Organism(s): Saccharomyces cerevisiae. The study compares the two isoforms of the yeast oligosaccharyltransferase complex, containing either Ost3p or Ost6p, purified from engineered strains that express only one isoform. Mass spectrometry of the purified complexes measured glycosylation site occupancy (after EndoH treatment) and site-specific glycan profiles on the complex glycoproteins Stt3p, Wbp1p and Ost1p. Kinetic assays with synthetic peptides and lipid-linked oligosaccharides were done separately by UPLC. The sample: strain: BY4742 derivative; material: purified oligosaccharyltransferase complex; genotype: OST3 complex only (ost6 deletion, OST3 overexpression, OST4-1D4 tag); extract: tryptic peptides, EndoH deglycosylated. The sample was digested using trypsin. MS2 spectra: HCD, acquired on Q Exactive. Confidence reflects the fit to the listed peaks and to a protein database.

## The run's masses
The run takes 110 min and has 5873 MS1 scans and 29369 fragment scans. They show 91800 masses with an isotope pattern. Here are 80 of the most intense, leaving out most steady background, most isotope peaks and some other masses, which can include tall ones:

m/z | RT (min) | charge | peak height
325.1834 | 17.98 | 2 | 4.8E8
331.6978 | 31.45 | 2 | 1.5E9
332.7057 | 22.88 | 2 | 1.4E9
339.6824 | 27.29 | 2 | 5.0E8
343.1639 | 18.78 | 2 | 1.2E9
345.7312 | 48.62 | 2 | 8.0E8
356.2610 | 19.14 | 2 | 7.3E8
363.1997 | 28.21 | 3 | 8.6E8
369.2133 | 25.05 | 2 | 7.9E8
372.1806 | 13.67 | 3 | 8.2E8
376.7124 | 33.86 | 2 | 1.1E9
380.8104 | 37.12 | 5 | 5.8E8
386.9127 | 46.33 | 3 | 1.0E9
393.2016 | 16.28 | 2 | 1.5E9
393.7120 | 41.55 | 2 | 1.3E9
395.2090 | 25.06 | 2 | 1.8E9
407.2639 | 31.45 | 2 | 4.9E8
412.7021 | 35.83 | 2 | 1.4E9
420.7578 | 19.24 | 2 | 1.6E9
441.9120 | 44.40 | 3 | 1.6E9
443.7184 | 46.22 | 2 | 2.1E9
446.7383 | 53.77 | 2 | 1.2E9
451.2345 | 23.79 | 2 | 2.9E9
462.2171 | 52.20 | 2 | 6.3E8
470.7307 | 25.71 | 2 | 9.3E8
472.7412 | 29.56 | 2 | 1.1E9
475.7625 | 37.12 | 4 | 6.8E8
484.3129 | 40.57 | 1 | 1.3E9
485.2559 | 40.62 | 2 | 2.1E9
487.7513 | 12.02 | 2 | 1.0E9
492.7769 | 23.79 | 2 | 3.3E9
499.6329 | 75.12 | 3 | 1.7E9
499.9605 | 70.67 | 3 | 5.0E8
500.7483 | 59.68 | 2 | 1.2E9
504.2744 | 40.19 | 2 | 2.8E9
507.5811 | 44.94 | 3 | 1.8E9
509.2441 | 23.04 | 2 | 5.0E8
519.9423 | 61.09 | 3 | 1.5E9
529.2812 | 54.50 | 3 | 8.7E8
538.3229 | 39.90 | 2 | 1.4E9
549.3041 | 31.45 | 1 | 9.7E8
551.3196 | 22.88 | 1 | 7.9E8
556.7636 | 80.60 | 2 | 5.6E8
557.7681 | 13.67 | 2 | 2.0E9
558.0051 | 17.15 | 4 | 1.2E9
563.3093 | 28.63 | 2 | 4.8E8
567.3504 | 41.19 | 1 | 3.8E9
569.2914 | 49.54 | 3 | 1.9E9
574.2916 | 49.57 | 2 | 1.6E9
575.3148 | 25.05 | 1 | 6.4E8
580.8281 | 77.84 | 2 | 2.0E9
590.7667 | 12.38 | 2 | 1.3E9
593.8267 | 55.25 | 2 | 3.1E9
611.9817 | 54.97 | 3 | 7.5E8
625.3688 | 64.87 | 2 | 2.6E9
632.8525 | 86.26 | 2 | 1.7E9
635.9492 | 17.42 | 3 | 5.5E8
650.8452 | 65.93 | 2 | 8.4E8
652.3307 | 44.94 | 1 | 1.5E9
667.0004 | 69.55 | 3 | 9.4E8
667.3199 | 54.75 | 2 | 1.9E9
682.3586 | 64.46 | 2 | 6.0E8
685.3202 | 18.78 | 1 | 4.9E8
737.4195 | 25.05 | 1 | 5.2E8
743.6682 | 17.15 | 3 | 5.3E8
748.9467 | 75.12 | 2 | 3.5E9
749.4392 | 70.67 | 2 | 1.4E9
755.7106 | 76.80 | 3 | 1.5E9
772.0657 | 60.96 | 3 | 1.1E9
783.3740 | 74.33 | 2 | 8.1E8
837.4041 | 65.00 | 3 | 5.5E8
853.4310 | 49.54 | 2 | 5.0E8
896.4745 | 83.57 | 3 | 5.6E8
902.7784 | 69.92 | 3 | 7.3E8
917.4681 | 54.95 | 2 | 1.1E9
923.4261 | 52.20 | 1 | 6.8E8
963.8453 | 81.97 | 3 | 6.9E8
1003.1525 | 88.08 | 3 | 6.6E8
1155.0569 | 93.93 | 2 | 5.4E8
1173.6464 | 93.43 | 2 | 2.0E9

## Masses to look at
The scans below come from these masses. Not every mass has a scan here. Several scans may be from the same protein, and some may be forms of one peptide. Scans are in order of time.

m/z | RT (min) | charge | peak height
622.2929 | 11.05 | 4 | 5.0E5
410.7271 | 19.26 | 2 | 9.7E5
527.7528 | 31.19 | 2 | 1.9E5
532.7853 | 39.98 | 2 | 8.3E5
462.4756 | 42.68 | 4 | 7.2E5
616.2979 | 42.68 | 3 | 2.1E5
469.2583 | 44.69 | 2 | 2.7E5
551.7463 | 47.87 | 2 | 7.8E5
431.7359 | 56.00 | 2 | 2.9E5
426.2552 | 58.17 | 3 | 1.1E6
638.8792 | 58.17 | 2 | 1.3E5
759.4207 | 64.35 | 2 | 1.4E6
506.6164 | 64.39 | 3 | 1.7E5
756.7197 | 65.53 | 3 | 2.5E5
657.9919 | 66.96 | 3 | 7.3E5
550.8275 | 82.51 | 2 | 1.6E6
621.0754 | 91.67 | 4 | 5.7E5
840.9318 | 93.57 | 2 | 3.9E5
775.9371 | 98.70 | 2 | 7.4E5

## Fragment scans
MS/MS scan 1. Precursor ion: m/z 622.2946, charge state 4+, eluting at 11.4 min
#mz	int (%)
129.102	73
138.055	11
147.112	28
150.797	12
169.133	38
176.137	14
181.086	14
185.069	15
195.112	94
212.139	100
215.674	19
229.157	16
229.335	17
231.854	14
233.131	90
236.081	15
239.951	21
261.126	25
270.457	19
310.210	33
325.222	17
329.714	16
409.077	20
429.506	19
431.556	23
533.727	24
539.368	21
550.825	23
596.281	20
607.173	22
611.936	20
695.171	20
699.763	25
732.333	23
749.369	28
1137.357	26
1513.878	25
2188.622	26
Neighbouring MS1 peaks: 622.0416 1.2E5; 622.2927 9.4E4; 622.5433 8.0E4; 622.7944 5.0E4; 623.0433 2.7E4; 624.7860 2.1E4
Interpretation: none found

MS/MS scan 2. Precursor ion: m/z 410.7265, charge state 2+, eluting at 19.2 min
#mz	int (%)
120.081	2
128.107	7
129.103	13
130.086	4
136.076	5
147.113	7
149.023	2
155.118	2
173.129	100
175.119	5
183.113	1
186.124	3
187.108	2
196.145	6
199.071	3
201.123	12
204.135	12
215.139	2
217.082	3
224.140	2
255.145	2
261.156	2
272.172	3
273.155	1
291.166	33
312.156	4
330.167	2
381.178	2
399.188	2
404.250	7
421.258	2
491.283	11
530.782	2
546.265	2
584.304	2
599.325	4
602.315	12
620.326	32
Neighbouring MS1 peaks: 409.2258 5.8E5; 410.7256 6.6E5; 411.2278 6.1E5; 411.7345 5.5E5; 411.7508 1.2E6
Interpretation: SIESISGK (99%)
From: UPF0744 protein YSC83 (YSC83, P32792)
Matched peaks: a2 173.129, y3 291.166, y6 620.326, y1-H2O 129.103, y2 204.135, b2 201.123, y6-H2O 602.315, y5 491.283, y4 404.250, y1 147.113, b3-H2O 312.156, y1-NH3 130.086, ES-H2O internal 199.071, ES internal 217.082, y2-H2O 186.124, b4-H2O 399.188, b3 330.167, y2-NH3 187.108, b2-H2O 183.113, y3-H2O 273.155

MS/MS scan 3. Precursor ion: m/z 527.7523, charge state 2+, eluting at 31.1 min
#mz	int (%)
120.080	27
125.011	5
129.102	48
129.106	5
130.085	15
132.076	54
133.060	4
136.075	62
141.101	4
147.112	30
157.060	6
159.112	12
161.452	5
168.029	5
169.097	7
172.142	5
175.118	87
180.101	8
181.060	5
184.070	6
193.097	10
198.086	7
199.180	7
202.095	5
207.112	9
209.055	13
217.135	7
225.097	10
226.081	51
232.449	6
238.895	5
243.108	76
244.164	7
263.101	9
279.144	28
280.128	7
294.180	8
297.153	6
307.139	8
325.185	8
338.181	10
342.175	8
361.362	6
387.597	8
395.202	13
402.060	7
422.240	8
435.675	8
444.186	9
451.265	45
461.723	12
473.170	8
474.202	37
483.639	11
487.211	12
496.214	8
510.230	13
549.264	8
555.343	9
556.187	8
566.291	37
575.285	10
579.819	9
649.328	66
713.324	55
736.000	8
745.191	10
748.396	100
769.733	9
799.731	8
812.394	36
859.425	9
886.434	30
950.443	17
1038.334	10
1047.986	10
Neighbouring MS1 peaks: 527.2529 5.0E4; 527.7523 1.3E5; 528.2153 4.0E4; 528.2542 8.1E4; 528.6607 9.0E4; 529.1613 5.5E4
Interpretation: NQVM[Oxidation]DLYR (99%)
From: UPF0744 protein YSC83 (YSC83, P32792)
Matched peaks: y6-CH4SO 748.396, y1 175.118, b2 243.108, y5-CH4SO 649.328, immonium Y 136.075, y5 713.324, b2-NH3 226.081, y3 451.265, y4 566.291, y6 812.394, y7-H2O++ 461.723, y2 338.181, b2-H2O 225.097, y4-NH3 549.264, b3 342.175

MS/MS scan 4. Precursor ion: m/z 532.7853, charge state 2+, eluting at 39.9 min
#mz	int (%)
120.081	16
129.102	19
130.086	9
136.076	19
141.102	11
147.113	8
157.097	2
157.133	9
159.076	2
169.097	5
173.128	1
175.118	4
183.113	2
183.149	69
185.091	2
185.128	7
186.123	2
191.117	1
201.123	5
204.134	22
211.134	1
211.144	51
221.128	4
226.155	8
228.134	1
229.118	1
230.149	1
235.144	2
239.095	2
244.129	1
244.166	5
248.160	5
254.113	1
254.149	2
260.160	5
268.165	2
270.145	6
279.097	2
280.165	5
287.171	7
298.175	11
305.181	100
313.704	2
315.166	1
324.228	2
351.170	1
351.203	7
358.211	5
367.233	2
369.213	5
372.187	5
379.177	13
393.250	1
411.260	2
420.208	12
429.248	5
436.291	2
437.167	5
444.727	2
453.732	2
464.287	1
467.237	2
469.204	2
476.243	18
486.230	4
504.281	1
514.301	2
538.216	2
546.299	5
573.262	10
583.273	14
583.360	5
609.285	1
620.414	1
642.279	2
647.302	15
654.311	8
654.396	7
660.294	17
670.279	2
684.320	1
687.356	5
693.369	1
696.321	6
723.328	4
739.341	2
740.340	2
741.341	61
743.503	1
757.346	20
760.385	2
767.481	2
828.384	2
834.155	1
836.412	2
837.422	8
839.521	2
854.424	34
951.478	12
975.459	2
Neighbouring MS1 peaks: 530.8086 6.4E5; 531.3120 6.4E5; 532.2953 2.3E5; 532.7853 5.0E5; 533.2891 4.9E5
Interpretation: LPLGEFSSSK (80%); something unlisted (20%)
From: Transcription factor NRM1 (NRM1, P53718), if the peptide is right
Matched peaks: a2 183.149, y7 741.341, b2 211.144, y8 854.424, y1-H2O 129.102, y9++ 476.243, immonium F 120.081, y9 951.478, y1-NH3 130.086, y1 147.113, y7-H2O 723.328, b3 324.228, y9-H2O++ 467.237, y8-H2O 836.412, PLG internal 268.165, y6 684.320

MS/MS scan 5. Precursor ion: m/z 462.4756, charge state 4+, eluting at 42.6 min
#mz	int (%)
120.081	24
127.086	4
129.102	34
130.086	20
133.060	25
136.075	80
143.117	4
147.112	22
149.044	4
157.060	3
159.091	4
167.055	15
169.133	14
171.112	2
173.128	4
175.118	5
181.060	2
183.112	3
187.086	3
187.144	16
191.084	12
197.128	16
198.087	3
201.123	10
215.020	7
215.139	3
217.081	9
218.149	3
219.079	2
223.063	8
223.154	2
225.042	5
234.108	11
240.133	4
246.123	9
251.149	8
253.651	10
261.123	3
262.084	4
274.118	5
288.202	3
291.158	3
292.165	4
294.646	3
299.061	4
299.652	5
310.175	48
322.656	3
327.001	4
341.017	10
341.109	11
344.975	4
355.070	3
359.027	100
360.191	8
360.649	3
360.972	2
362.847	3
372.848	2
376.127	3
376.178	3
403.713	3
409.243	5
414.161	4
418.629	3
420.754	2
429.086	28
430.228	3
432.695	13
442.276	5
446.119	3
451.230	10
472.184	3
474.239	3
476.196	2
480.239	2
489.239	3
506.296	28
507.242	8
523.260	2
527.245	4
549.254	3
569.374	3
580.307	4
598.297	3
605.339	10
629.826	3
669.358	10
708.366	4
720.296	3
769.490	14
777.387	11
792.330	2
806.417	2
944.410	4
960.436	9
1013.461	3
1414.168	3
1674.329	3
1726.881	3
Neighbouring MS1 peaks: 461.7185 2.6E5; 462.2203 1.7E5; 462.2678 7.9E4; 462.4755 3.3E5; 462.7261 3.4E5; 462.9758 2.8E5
Interpretation: M[Oxidation]AGSDIHEALHYPVYK (90%)
From: UPF0744 protein YSC83 (YSC83, P32792)
Matched peaks: immonium Y 136.075, y2 310.175, y1-H2O 129.102, y4 506.296, y1 147.112, y1-NH3 130.086, a2 191.084, y13-H2O++ 777.387, IHEA internal 451.230, y4++ 253.651, y5 669.358, YPV internal 360.191, y3 409.243, b5-CH4SO 414.161, y2-H2O 292.165, b6-CH4SO 527.245, y6++ 403.713, y6 806.417, b2 219.079

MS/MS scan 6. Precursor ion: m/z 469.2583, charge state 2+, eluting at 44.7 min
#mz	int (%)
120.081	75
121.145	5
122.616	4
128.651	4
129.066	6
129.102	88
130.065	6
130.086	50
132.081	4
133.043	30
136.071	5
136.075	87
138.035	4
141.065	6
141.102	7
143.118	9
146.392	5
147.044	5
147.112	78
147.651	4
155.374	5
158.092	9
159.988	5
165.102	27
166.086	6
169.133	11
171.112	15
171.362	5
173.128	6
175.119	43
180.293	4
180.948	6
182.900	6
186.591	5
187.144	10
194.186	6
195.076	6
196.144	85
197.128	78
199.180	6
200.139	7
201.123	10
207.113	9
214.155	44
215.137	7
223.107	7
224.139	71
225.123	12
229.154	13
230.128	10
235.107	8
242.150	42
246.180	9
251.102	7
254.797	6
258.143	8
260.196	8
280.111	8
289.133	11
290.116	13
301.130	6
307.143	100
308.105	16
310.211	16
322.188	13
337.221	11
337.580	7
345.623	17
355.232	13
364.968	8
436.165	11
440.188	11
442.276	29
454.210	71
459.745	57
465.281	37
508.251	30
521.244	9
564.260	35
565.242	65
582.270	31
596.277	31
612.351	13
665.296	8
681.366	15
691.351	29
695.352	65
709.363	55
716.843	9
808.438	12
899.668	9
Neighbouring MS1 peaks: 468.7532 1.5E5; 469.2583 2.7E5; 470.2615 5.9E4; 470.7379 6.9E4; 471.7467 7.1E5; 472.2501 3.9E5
Interpretation: QLIQFC[Carbamidomethyl]K via the M+1 peak (90%)
From: Protein COS1 (COS1, P53822) (or a close relative)
Matched peaks: y2 307.143, y1-H2O 129.102, y1 147.112, immonium F 120.081, b2-H2O 224.139, y3 454.210, y5 695.352, y4-NH3 565.242, precursor-H2O++ 459.745, y1-NH3 130.086, a2 214.155, b2 242.150, b4-H2O 465.281, y4-H2O 564.260, y4 582.270, immonium C(cam) 133.043, FC[Carbamidomethyl] internal 308.105, b5-H2O 612.351, y2-NH3 290.116, b3 355.232, b2-NH3 225.123, y6 808.438, y2-H2O 289.133, QFC[Carbamidomethyl] internal 436.165, b3-H2O 337.221, FC[Carbamidomethyl]-CO internal 280.111

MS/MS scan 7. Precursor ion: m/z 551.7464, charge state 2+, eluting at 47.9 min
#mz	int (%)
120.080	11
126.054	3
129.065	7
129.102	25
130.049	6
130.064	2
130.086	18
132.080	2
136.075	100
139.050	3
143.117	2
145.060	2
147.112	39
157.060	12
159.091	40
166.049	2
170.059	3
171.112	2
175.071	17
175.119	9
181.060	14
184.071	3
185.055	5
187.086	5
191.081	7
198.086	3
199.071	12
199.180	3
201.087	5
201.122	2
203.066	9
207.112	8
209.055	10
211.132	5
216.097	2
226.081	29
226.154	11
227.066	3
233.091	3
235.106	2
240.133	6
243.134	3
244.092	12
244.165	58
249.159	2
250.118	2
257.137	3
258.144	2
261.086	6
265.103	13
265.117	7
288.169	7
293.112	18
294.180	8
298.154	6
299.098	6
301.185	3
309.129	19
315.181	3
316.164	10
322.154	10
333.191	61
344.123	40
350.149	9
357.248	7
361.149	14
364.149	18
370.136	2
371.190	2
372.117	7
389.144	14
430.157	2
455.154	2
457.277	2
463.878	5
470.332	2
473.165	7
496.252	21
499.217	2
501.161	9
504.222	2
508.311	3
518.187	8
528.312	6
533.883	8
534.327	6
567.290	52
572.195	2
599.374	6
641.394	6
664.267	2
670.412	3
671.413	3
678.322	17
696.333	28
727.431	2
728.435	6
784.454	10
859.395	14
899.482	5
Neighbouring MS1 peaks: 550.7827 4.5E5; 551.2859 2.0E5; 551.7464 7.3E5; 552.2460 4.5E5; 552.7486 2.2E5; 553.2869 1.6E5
Interpretation: ENYEAYWK (99%)
From: Dolichyldiphosphatase (CAX4, P53223)
Matched peaks: immonium Y 136.075, y2 333.191, y4 567.290, immonium W 159.091, y1 147.112, b2-H2O 226.081, y5 696.333, y1-H2O 129.102, y3 496.252, y1-NH3 130.086, YEA internal 364.149, YE internal 293.112, y5-H2O 678.322, b3-H2O 389.144, y6 859.395, b2 244.092, y2-NH3 316.164, YW-CO internal 322.154, YW internal 350.149, b4-H2O 518.187, AY-CO internal 207.112, YE-CO internal 265.117, EA internal 201.087, b2-NH3 227.066, y2-H2O 315.181, AY internal 235.106, a2 216.097

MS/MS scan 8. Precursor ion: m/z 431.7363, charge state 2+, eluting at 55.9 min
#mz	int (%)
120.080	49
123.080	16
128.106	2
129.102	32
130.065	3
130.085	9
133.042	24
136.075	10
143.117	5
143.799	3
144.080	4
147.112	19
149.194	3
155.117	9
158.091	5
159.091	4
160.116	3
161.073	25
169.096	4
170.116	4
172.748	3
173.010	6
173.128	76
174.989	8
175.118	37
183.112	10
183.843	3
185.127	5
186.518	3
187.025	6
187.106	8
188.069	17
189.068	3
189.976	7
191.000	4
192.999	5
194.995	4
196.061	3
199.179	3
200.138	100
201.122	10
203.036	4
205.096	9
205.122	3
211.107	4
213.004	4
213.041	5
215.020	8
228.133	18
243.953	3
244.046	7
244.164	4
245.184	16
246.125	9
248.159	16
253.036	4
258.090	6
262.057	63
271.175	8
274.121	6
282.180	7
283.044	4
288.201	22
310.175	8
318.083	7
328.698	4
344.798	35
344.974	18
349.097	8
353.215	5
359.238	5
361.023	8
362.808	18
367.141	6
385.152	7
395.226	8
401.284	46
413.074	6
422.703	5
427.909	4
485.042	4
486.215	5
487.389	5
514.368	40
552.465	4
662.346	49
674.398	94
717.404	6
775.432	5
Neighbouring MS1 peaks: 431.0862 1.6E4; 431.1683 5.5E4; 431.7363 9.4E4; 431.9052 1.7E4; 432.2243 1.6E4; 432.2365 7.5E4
Interpretation: GMC[Carbamidomethyl]LLLR (98%)
From: Protein COS1 (COS1, P53822) (or a close relative)
Matched peaks: y5 674.398, y3 401.284, y4 514.368, y1 175.118, a2 161.073, immonium C(cam) 133.042, y2 288.201, b3 349.097, y2-NH3 271.175, y1-NH3 158.091, b2 189.068

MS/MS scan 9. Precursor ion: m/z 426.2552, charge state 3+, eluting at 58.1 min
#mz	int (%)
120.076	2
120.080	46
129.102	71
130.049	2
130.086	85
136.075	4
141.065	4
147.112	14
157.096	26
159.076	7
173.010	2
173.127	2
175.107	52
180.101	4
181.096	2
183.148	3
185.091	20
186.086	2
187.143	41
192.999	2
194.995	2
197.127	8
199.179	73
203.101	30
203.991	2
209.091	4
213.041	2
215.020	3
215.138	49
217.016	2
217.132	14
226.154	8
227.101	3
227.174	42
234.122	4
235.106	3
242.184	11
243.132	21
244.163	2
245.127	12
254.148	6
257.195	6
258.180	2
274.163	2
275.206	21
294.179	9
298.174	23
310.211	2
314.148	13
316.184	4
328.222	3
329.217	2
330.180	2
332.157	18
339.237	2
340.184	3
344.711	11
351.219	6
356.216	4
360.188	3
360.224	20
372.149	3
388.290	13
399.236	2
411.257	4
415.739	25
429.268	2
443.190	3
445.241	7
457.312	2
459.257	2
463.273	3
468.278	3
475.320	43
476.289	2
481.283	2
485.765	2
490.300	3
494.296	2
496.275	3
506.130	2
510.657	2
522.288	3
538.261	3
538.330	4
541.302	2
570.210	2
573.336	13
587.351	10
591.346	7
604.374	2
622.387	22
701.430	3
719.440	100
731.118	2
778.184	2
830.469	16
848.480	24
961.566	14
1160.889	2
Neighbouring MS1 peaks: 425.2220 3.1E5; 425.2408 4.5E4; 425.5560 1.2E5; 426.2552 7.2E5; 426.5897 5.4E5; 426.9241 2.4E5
Interpretation: TTLLEPFSLKK (99%)
From: Protein COS1 (COS1, P53822) (or a close relative)
Matched peaks: y6 719.440, y1-NH3 130.086, LL-CO internal 199.179, y1-H2O 129.102, a2 175.107, TL internal 215.138, immonium F 120.080, y4 475.320, LL internal 227.174, TL-CO internal 187.143, b2 203.101, y7-H2O++ 415.739, y7 848.480, b3-H2O 298.174, y5 622.387, y2 275.206, LE internal 243.132, y6++ 360.224, b2-H2O 185.091, PFS internal 332.157, y7-H2O 830.469, PF-CO internal 217.132, y8 961.566, y1 147.112, PFS-H2O internal 314.148, PFSLK internal 573.336, y3 388.290, PF internal 245.127, LK internal 242.184, TL-H2O internal 197.127, PFSL internal 445.241, y6-H2O++ 351.219, y2-H2O 257.195, b3 316.184, b4-H2O 411.257, LLE internal 356.216, EP-H2O internal 209.091, EP internal 227.101, y6-H2O 701.430, LEP internal 340.184, FS internal 235.106, TLL internal 328.222, TLL-H2O internal 310.211, y4-H2O 457.312, y8++ 481.283, b4 429.268, y2-NH3 258.180, y5-H2O 604.374, SLK internal 329.217

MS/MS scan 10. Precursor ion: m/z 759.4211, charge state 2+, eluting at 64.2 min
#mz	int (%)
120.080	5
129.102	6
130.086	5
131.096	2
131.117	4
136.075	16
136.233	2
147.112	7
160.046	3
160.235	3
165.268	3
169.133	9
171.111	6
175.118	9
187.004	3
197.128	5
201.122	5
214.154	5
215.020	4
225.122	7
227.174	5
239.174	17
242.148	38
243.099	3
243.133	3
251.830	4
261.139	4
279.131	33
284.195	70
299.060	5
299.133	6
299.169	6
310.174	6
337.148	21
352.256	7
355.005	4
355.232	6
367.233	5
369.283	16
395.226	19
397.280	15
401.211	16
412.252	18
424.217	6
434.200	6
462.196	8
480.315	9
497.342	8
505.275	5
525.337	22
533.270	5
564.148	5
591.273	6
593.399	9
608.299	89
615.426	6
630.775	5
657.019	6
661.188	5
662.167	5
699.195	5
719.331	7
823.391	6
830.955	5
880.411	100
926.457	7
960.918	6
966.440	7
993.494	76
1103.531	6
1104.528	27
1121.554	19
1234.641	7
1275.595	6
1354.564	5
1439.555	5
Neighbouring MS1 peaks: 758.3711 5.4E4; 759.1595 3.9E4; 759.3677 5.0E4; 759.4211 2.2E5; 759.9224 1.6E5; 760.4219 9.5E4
Interpretation: LGILQIGSQPSNYK (99%)
From: UPF0744 protein YSC83 (YSC83, P32792)
Matched peaks: y8 880.411, y5 608.299, y9 993.494, b3 284.195, LQ internal 242.148, y10-NH3 1104.528, b5 525.337, y10 1121.554, GILQ internal 412.252, immonium Y 136.075, a4 369.283, b4 397.280, a5 497.342, PSNY internal 462.196, y6-NH3 719.331, y1 147.112, y11 1234.641, y10-H2O 1103.531, b2 171.111, y3 424.217, PSN internal 299.133, y7 823.391, y1-H2O 129.102, y2 310.174, y5-NH3 591.273, ILQ internal 355.232, QIG internal 299.169, LQ-CO internal 214.154, y1-NH3 130.086, IL internal 227.174

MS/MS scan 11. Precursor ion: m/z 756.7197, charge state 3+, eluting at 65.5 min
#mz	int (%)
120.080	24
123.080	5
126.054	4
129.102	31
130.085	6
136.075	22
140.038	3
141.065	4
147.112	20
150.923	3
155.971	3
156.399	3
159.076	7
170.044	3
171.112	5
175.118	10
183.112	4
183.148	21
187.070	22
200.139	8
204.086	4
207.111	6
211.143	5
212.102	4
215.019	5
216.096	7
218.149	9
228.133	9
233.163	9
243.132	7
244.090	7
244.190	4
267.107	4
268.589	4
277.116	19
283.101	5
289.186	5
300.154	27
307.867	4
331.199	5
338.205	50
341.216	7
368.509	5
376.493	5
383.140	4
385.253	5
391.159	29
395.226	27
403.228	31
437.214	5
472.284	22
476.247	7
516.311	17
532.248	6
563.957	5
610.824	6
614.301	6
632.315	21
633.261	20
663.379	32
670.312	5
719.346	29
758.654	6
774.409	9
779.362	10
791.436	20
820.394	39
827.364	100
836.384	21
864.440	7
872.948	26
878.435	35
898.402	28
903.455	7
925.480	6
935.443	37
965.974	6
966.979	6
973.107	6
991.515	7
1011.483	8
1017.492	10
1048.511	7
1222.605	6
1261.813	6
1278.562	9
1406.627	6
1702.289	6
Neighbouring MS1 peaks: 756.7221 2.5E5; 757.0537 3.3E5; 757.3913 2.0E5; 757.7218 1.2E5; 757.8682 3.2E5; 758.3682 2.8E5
Interpretation: [Gln->pyro-Glu]-QILGEPIKKDDLDTSC[Carbamidomethyl]SPIR (99%)
From: Phospholipid-transporting ATPase accessory subunit CDC50 (CDC50, P25656)
Matched peaks: b3 338.205, y7 820.394, y6 719.346, b4 395.226, LGE internal 300.154, y15++ 872.948, y4 472.284, y5 632.315, y1 175.118, y11 1278.562, y4-NH3++ 228.133, y9 1048.511, y17++ 965.974, b11++ 610.824, b2-H2O 207.111, y5-H2O 614.301, y3 385.253

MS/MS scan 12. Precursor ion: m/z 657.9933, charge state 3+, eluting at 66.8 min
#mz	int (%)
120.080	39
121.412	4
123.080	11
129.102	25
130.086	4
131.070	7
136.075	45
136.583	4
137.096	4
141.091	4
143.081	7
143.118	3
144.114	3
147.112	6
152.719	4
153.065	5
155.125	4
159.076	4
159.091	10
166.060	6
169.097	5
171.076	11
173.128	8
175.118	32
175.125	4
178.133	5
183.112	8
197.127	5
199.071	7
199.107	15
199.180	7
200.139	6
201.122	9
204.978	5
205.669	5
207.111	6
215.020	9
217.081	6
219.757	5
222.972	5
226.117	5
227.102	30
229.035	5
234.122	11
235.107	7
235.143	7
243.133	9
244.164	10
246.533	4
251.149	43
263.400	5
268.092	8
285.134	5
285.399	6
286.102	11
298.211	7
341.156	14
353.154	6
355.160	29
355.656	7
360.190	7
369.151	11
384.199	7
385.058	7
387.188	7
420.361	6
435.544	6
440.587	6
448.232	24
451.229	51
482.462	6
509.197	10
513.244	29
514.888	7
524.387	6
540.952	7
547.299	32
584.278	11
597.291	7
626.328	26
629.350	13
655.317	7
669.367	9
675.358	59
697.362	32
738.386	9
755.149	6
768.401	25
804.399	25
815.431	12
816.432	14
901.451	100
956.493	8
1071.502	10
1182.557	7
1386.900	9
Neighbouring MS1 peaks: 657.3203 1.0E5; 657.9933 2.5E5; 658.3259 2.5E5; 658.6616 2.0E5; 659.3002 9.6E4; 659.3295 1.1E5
Interpretation: LHFDIAASTDPEQVC[Carbamidomethyl]IR (99%)
From: Endoplasmic reticulum vesicle protein 25 (ERV25, P54837)
Matched peaks: y7 901.451, y5 675.358, y7++ 451.229, b2 251.149, immonium F 120.080, y4 547.299, b6 697.362, y1 175.118, PE internal 227.102, PEQ internal 355.160, b4 513.244, b5 626.328, b7 768.401, y6 804.399, y3 448.232, PE-CO internal 199.107, b10 1071.502, a6 669.367, AA internal 143.081, TD-H2O internal 199.071, TD internal 217.081, HF internal 285.134, AS internal 159.076

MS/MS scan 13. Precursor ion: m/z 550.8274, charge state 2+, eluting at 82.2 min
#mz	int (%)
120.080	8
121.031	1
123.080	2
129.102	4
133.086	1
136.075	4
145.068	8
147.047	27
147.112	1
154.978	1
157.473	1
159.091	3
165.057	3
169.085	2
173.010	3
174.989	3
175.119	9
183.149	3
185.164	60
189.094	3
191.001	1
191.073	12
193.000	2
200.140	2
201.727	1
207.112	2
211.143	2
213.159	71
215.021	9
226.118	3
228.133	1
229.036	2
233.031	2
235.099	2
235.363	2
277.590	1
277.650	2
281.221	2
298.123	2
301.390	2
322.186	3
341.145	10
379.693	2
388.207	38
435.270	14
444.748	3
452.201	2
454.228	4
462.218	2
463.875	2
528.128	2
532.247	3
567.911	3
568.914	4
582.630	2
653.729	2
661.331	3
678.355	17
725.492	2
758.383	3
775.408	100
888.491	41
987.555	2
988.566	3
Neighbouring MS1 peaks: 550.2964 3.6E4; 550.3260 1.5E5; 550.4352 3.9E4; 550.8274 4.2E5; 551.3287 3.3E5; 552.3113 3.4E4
Interpretation: IVLPQDLFR (99%)
From: Protein COS1 (COS1, P53822) (or a close relative)
Matched peaks: y6 775.408, b2 213.159, a2 185.164, y7 888.491, y6++ 388.207, y5 678.355, y3 435.270, PQD internal 341.145, y1 175.119, immonium F 120.080, LPQD internal 454.228, PQ internal 226.118, y7++ 444.748, LP-CO internal 183.149, y6-NH3 758.383, y2 322.186, y5-NH3 661.331, y6-NH3++ 379.693, y8 987.555, LP internal 211.143

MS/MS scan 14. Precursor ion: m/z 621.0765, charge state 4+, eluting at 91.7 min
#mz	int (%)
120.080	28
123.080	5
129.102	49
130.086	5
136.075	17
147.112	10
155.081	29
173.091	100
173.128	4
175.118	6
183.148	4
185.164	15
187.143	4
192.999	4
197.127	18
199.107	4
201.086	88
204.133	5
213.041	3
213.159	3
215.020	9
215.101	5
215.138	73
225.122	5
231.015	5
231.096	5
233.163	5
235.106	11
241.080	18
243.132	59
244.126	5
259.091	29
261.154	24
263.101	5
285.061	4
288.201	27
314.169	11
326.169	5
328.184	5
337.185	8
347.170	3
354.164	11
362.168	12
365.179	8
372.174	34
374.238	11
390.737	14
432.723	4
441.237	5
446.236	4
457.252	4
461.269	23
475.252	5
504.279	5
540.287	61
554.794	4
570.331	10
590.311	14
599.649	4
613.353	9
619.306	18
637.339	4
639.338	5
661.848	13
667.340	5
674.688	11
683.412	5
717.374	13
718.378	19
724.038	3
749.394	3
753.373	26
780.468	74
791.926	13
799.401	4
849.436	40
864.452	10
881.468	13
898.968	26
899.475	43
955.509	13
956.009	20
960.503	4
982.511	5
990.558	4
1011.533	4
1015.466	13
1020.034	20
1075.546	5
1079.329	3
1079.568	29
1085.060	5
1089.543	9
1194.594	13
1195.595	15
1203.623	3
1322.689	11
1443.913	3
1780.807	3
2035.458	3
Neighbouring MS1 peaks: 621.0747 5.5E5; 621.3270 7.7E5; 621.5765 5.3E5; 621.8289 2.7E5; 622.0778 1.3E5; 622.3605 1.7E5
Interpretation: AELEEIVDFLKDPTKYESLGGK (99%)
From: Mitochondrial inner membrane i-AAA protease supercomplex subunit YME1 (YME1, P32795)
Matched peaks: a2 173.091, b2 201.086, EL-CO internal 215.138, y10++ 540.287, EL internal 243.132, y1-H2O 129.102, y16++ isotope 899.475, y15++ 849.436, ELE internal 372.174, EE internal 259.091, y10 1079.568, immonium F 120.080, y7 753.373, y16++ 898.968, y3 261.154, y5 461.269, y18++ 1020.034, y17++ isotope 956.009, PTKYE internal 619.306, EE-H2O internal 241.080, immonium Y 136.075, y11 isotope 1195.595, IV-CO internal 185.164, y6 590.311, y12++ 661.848, y11 1194.594, y17++ 955.509, y8 881.468, y14++ 791.926, VDF internal 362.168, DF-CO internal 235.106, y12 1322.689, ELE-H2O internal 354.164, b3 314.169, y4 374.238, y1 147.112, EE-CO internal 231.096, DF internal 263.101, IVDF internal 475.252, DFLK internal 504.279, y19-H2O++ 1075.546, IVD internal 328.184, y9 982.511, y2 204.133, y8++ 441.237, y1-NH3 130.086, VD internal 215.101, EL-H2O internal 225.122, y3-NH3 244.126, PT internal 199.107, y16+++ 599.649, y17+++ 637.339, y8-NH3++ 432.723, IV internal 213.159

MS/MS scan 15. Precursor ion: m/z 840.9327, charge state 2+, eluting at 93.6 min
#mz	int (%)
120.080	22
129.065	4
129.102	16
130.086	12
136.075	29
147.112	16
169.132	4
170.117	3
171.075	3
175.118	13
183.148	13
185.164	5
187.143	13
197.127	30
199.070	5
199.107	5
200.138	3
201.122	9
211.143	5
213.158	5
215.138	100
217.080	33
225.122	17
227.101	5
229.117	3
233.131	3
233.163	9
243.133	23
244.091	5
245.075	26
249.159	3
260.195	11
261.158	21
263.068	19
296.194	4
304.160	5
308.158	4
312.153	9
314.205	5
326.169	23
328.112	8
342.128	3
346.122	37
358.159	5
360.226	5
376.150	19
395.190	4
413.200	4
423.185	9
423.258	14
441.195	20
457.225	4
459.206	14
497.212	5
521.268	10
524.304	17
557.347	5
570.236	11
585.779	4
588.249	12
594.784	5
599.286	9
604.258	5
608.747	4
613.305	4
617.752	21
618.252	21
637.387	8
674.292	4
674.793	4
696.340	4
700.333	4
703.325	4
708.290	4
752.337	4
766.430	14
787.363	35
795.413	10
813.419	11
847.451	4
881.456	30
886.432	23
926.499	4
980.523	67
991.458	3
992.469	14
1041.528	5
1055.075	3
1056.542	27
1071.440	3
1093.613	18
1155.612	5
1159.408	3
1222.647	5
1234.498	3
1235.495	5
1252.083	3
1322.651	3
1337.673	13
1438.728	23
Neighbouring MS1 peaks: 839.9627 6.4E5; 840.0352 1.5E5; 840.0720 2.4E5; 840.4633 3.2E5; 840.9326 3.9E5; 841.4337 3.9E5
Interpretation: EITDEIVDELTYLK (99%)
From: Endoplasmic reticulum vesicle protein 25 (ERV25, P54837)
Matched peaks: a2 215.138, y8 980.523, TDE internal 346.122, TD internal 217.080, y7 881.456, immonium Y 136.075, DE internal 245.075, b2 243.133, b3-H2O 326.169, y12 1438.728, b4-H2O 441.195, y9 1093.613, y4 524.304, b2-H2O 225.122, y1 147.112, y1-H2O 129.102, y6 766.430, y3 423.258, b4 459.206, y11 1337.673, b5 588.249, y1-NH3 130.086, y2 260.195, b5-H2O 570.236, y5 637.387, TDE-H2O internal 328.112, TD-H2O internal 199.070, IV-CO internal 185.164, y10 1222.647, IV internal 213.158, DEI internal 358.159, DEIV internal 457.225

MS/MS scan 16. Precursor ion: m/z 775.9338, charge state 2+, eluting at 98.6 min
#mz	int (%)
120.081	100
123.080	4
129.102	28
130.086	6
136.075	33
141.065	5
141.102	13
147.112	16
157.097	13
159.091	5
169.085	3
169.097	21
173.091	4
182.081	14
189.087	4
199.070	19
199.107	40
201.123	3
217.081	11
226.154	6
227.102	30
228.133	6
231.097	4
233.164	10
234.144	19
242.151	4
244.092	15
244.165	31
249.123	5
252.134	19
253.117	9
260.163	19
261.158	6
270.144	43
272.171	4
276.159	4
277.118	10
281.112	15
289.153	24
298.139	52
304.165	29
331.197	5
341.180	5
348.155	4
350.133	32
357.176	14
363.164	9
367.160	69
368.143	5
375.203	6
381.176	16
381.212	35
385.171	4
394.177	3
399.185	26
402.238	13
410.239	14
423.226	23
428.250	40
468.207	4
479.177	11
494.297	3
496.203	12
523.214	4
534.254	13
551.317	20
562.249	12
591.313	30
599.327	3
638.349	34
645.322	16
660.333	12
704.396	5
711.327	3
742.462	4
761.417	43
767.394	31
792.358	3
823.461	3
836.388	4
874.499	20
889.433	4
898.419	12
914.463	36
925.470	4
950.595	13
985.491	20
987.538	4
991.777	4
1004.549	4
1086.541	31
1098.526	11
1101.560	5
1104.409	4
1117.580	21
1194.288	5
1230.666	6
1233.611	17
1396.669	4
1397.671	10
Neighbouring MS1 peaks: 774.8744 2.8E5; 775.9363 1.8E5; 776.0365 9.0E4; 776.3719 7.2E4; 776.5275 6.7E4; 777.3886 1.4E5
Interpretation: no peptide assigned

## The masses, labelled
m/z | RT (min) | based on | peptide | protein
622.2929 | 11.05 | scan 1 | unknown | -
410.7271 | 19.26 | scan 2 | SIESISGK | YSC83
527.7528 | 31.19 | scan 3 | NQVM[Oxidation]DLYR | YSC83
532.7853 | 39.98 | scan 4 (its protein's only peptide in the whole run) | LPLGEFSSSK (uncertain) | NRM1, if the peptide is right (rests on one peptide)
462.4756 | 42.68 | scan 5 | M[Oxidation]AGSDIHEALHYPVYK | YSC83
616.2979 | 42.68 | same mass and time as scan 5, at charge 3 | M[Oxidation]AGSDIHEALHYPVYK | YSC83
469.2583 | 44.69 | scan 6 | QLIQFC[Carbamidomethyl]K via the M+1 peak | COS1 (or a close relative)
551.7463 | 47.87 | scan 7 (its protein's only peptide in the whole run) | ENYEAYWK | CAX4 (rests on one peptide)
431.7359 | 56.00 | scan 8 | GMC[Carbamidomethyl]LLLR | COS1 (or a close relative)
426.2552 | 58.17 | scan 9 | TTLLEPFSLKK | COS1 (or a close relative)
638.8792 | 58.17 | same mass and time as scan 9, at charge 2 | TTLLEPFSLKK | COS1 (or a close relative)
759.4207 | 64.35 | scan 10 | LGILQIGSQPSNYK | YSC83
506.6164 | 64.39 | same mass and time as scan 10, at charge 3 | LGILQIGSQPSNYK | YSC83
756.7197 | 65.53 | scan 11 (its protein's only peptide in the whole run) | [Gln->pyro-Glu]-QILGEPIKKDDLDTSC[Carbamidomethyl]SPIR | CDC50 (rests on one peptide)
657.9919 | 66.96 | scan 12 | LHFDIAASTDPEQVC[Carbamidomethyl]IR | ERV25
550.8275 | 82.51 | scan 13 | IVLPQDLFR | COS1 (or a close relative)
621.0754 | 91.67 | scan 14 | AELEEIVDFLKDPTKYESLGGK | YME1
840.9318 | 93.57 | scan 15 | EITDEIVDELTYLK | ERV25
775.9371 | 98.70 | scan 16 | unknown | -

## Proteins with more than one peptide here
- Scans 2, 3, 5 and 10: 4 peptides of UPF0744 protein YSC83 (YSC83, P32792). These scans cover residues 38-45, 124-131, 273-286 and 290-305 of its 385 residues.
- Scans 6, 8, 9 and 13: 4 peptides of Protein COS1 (COS1, P53822). These scans cover residues 25-33, 102-108, 157-167 and 254-260 of its 381 residues. Each could also come from a close relative.
- Scans 12 and 15: 2 peptides of Endoplasmic reticulum vesicle protein 25 (ERV25, P54837). These scans cover residues 21-37 and 149-162 of its 211 residues.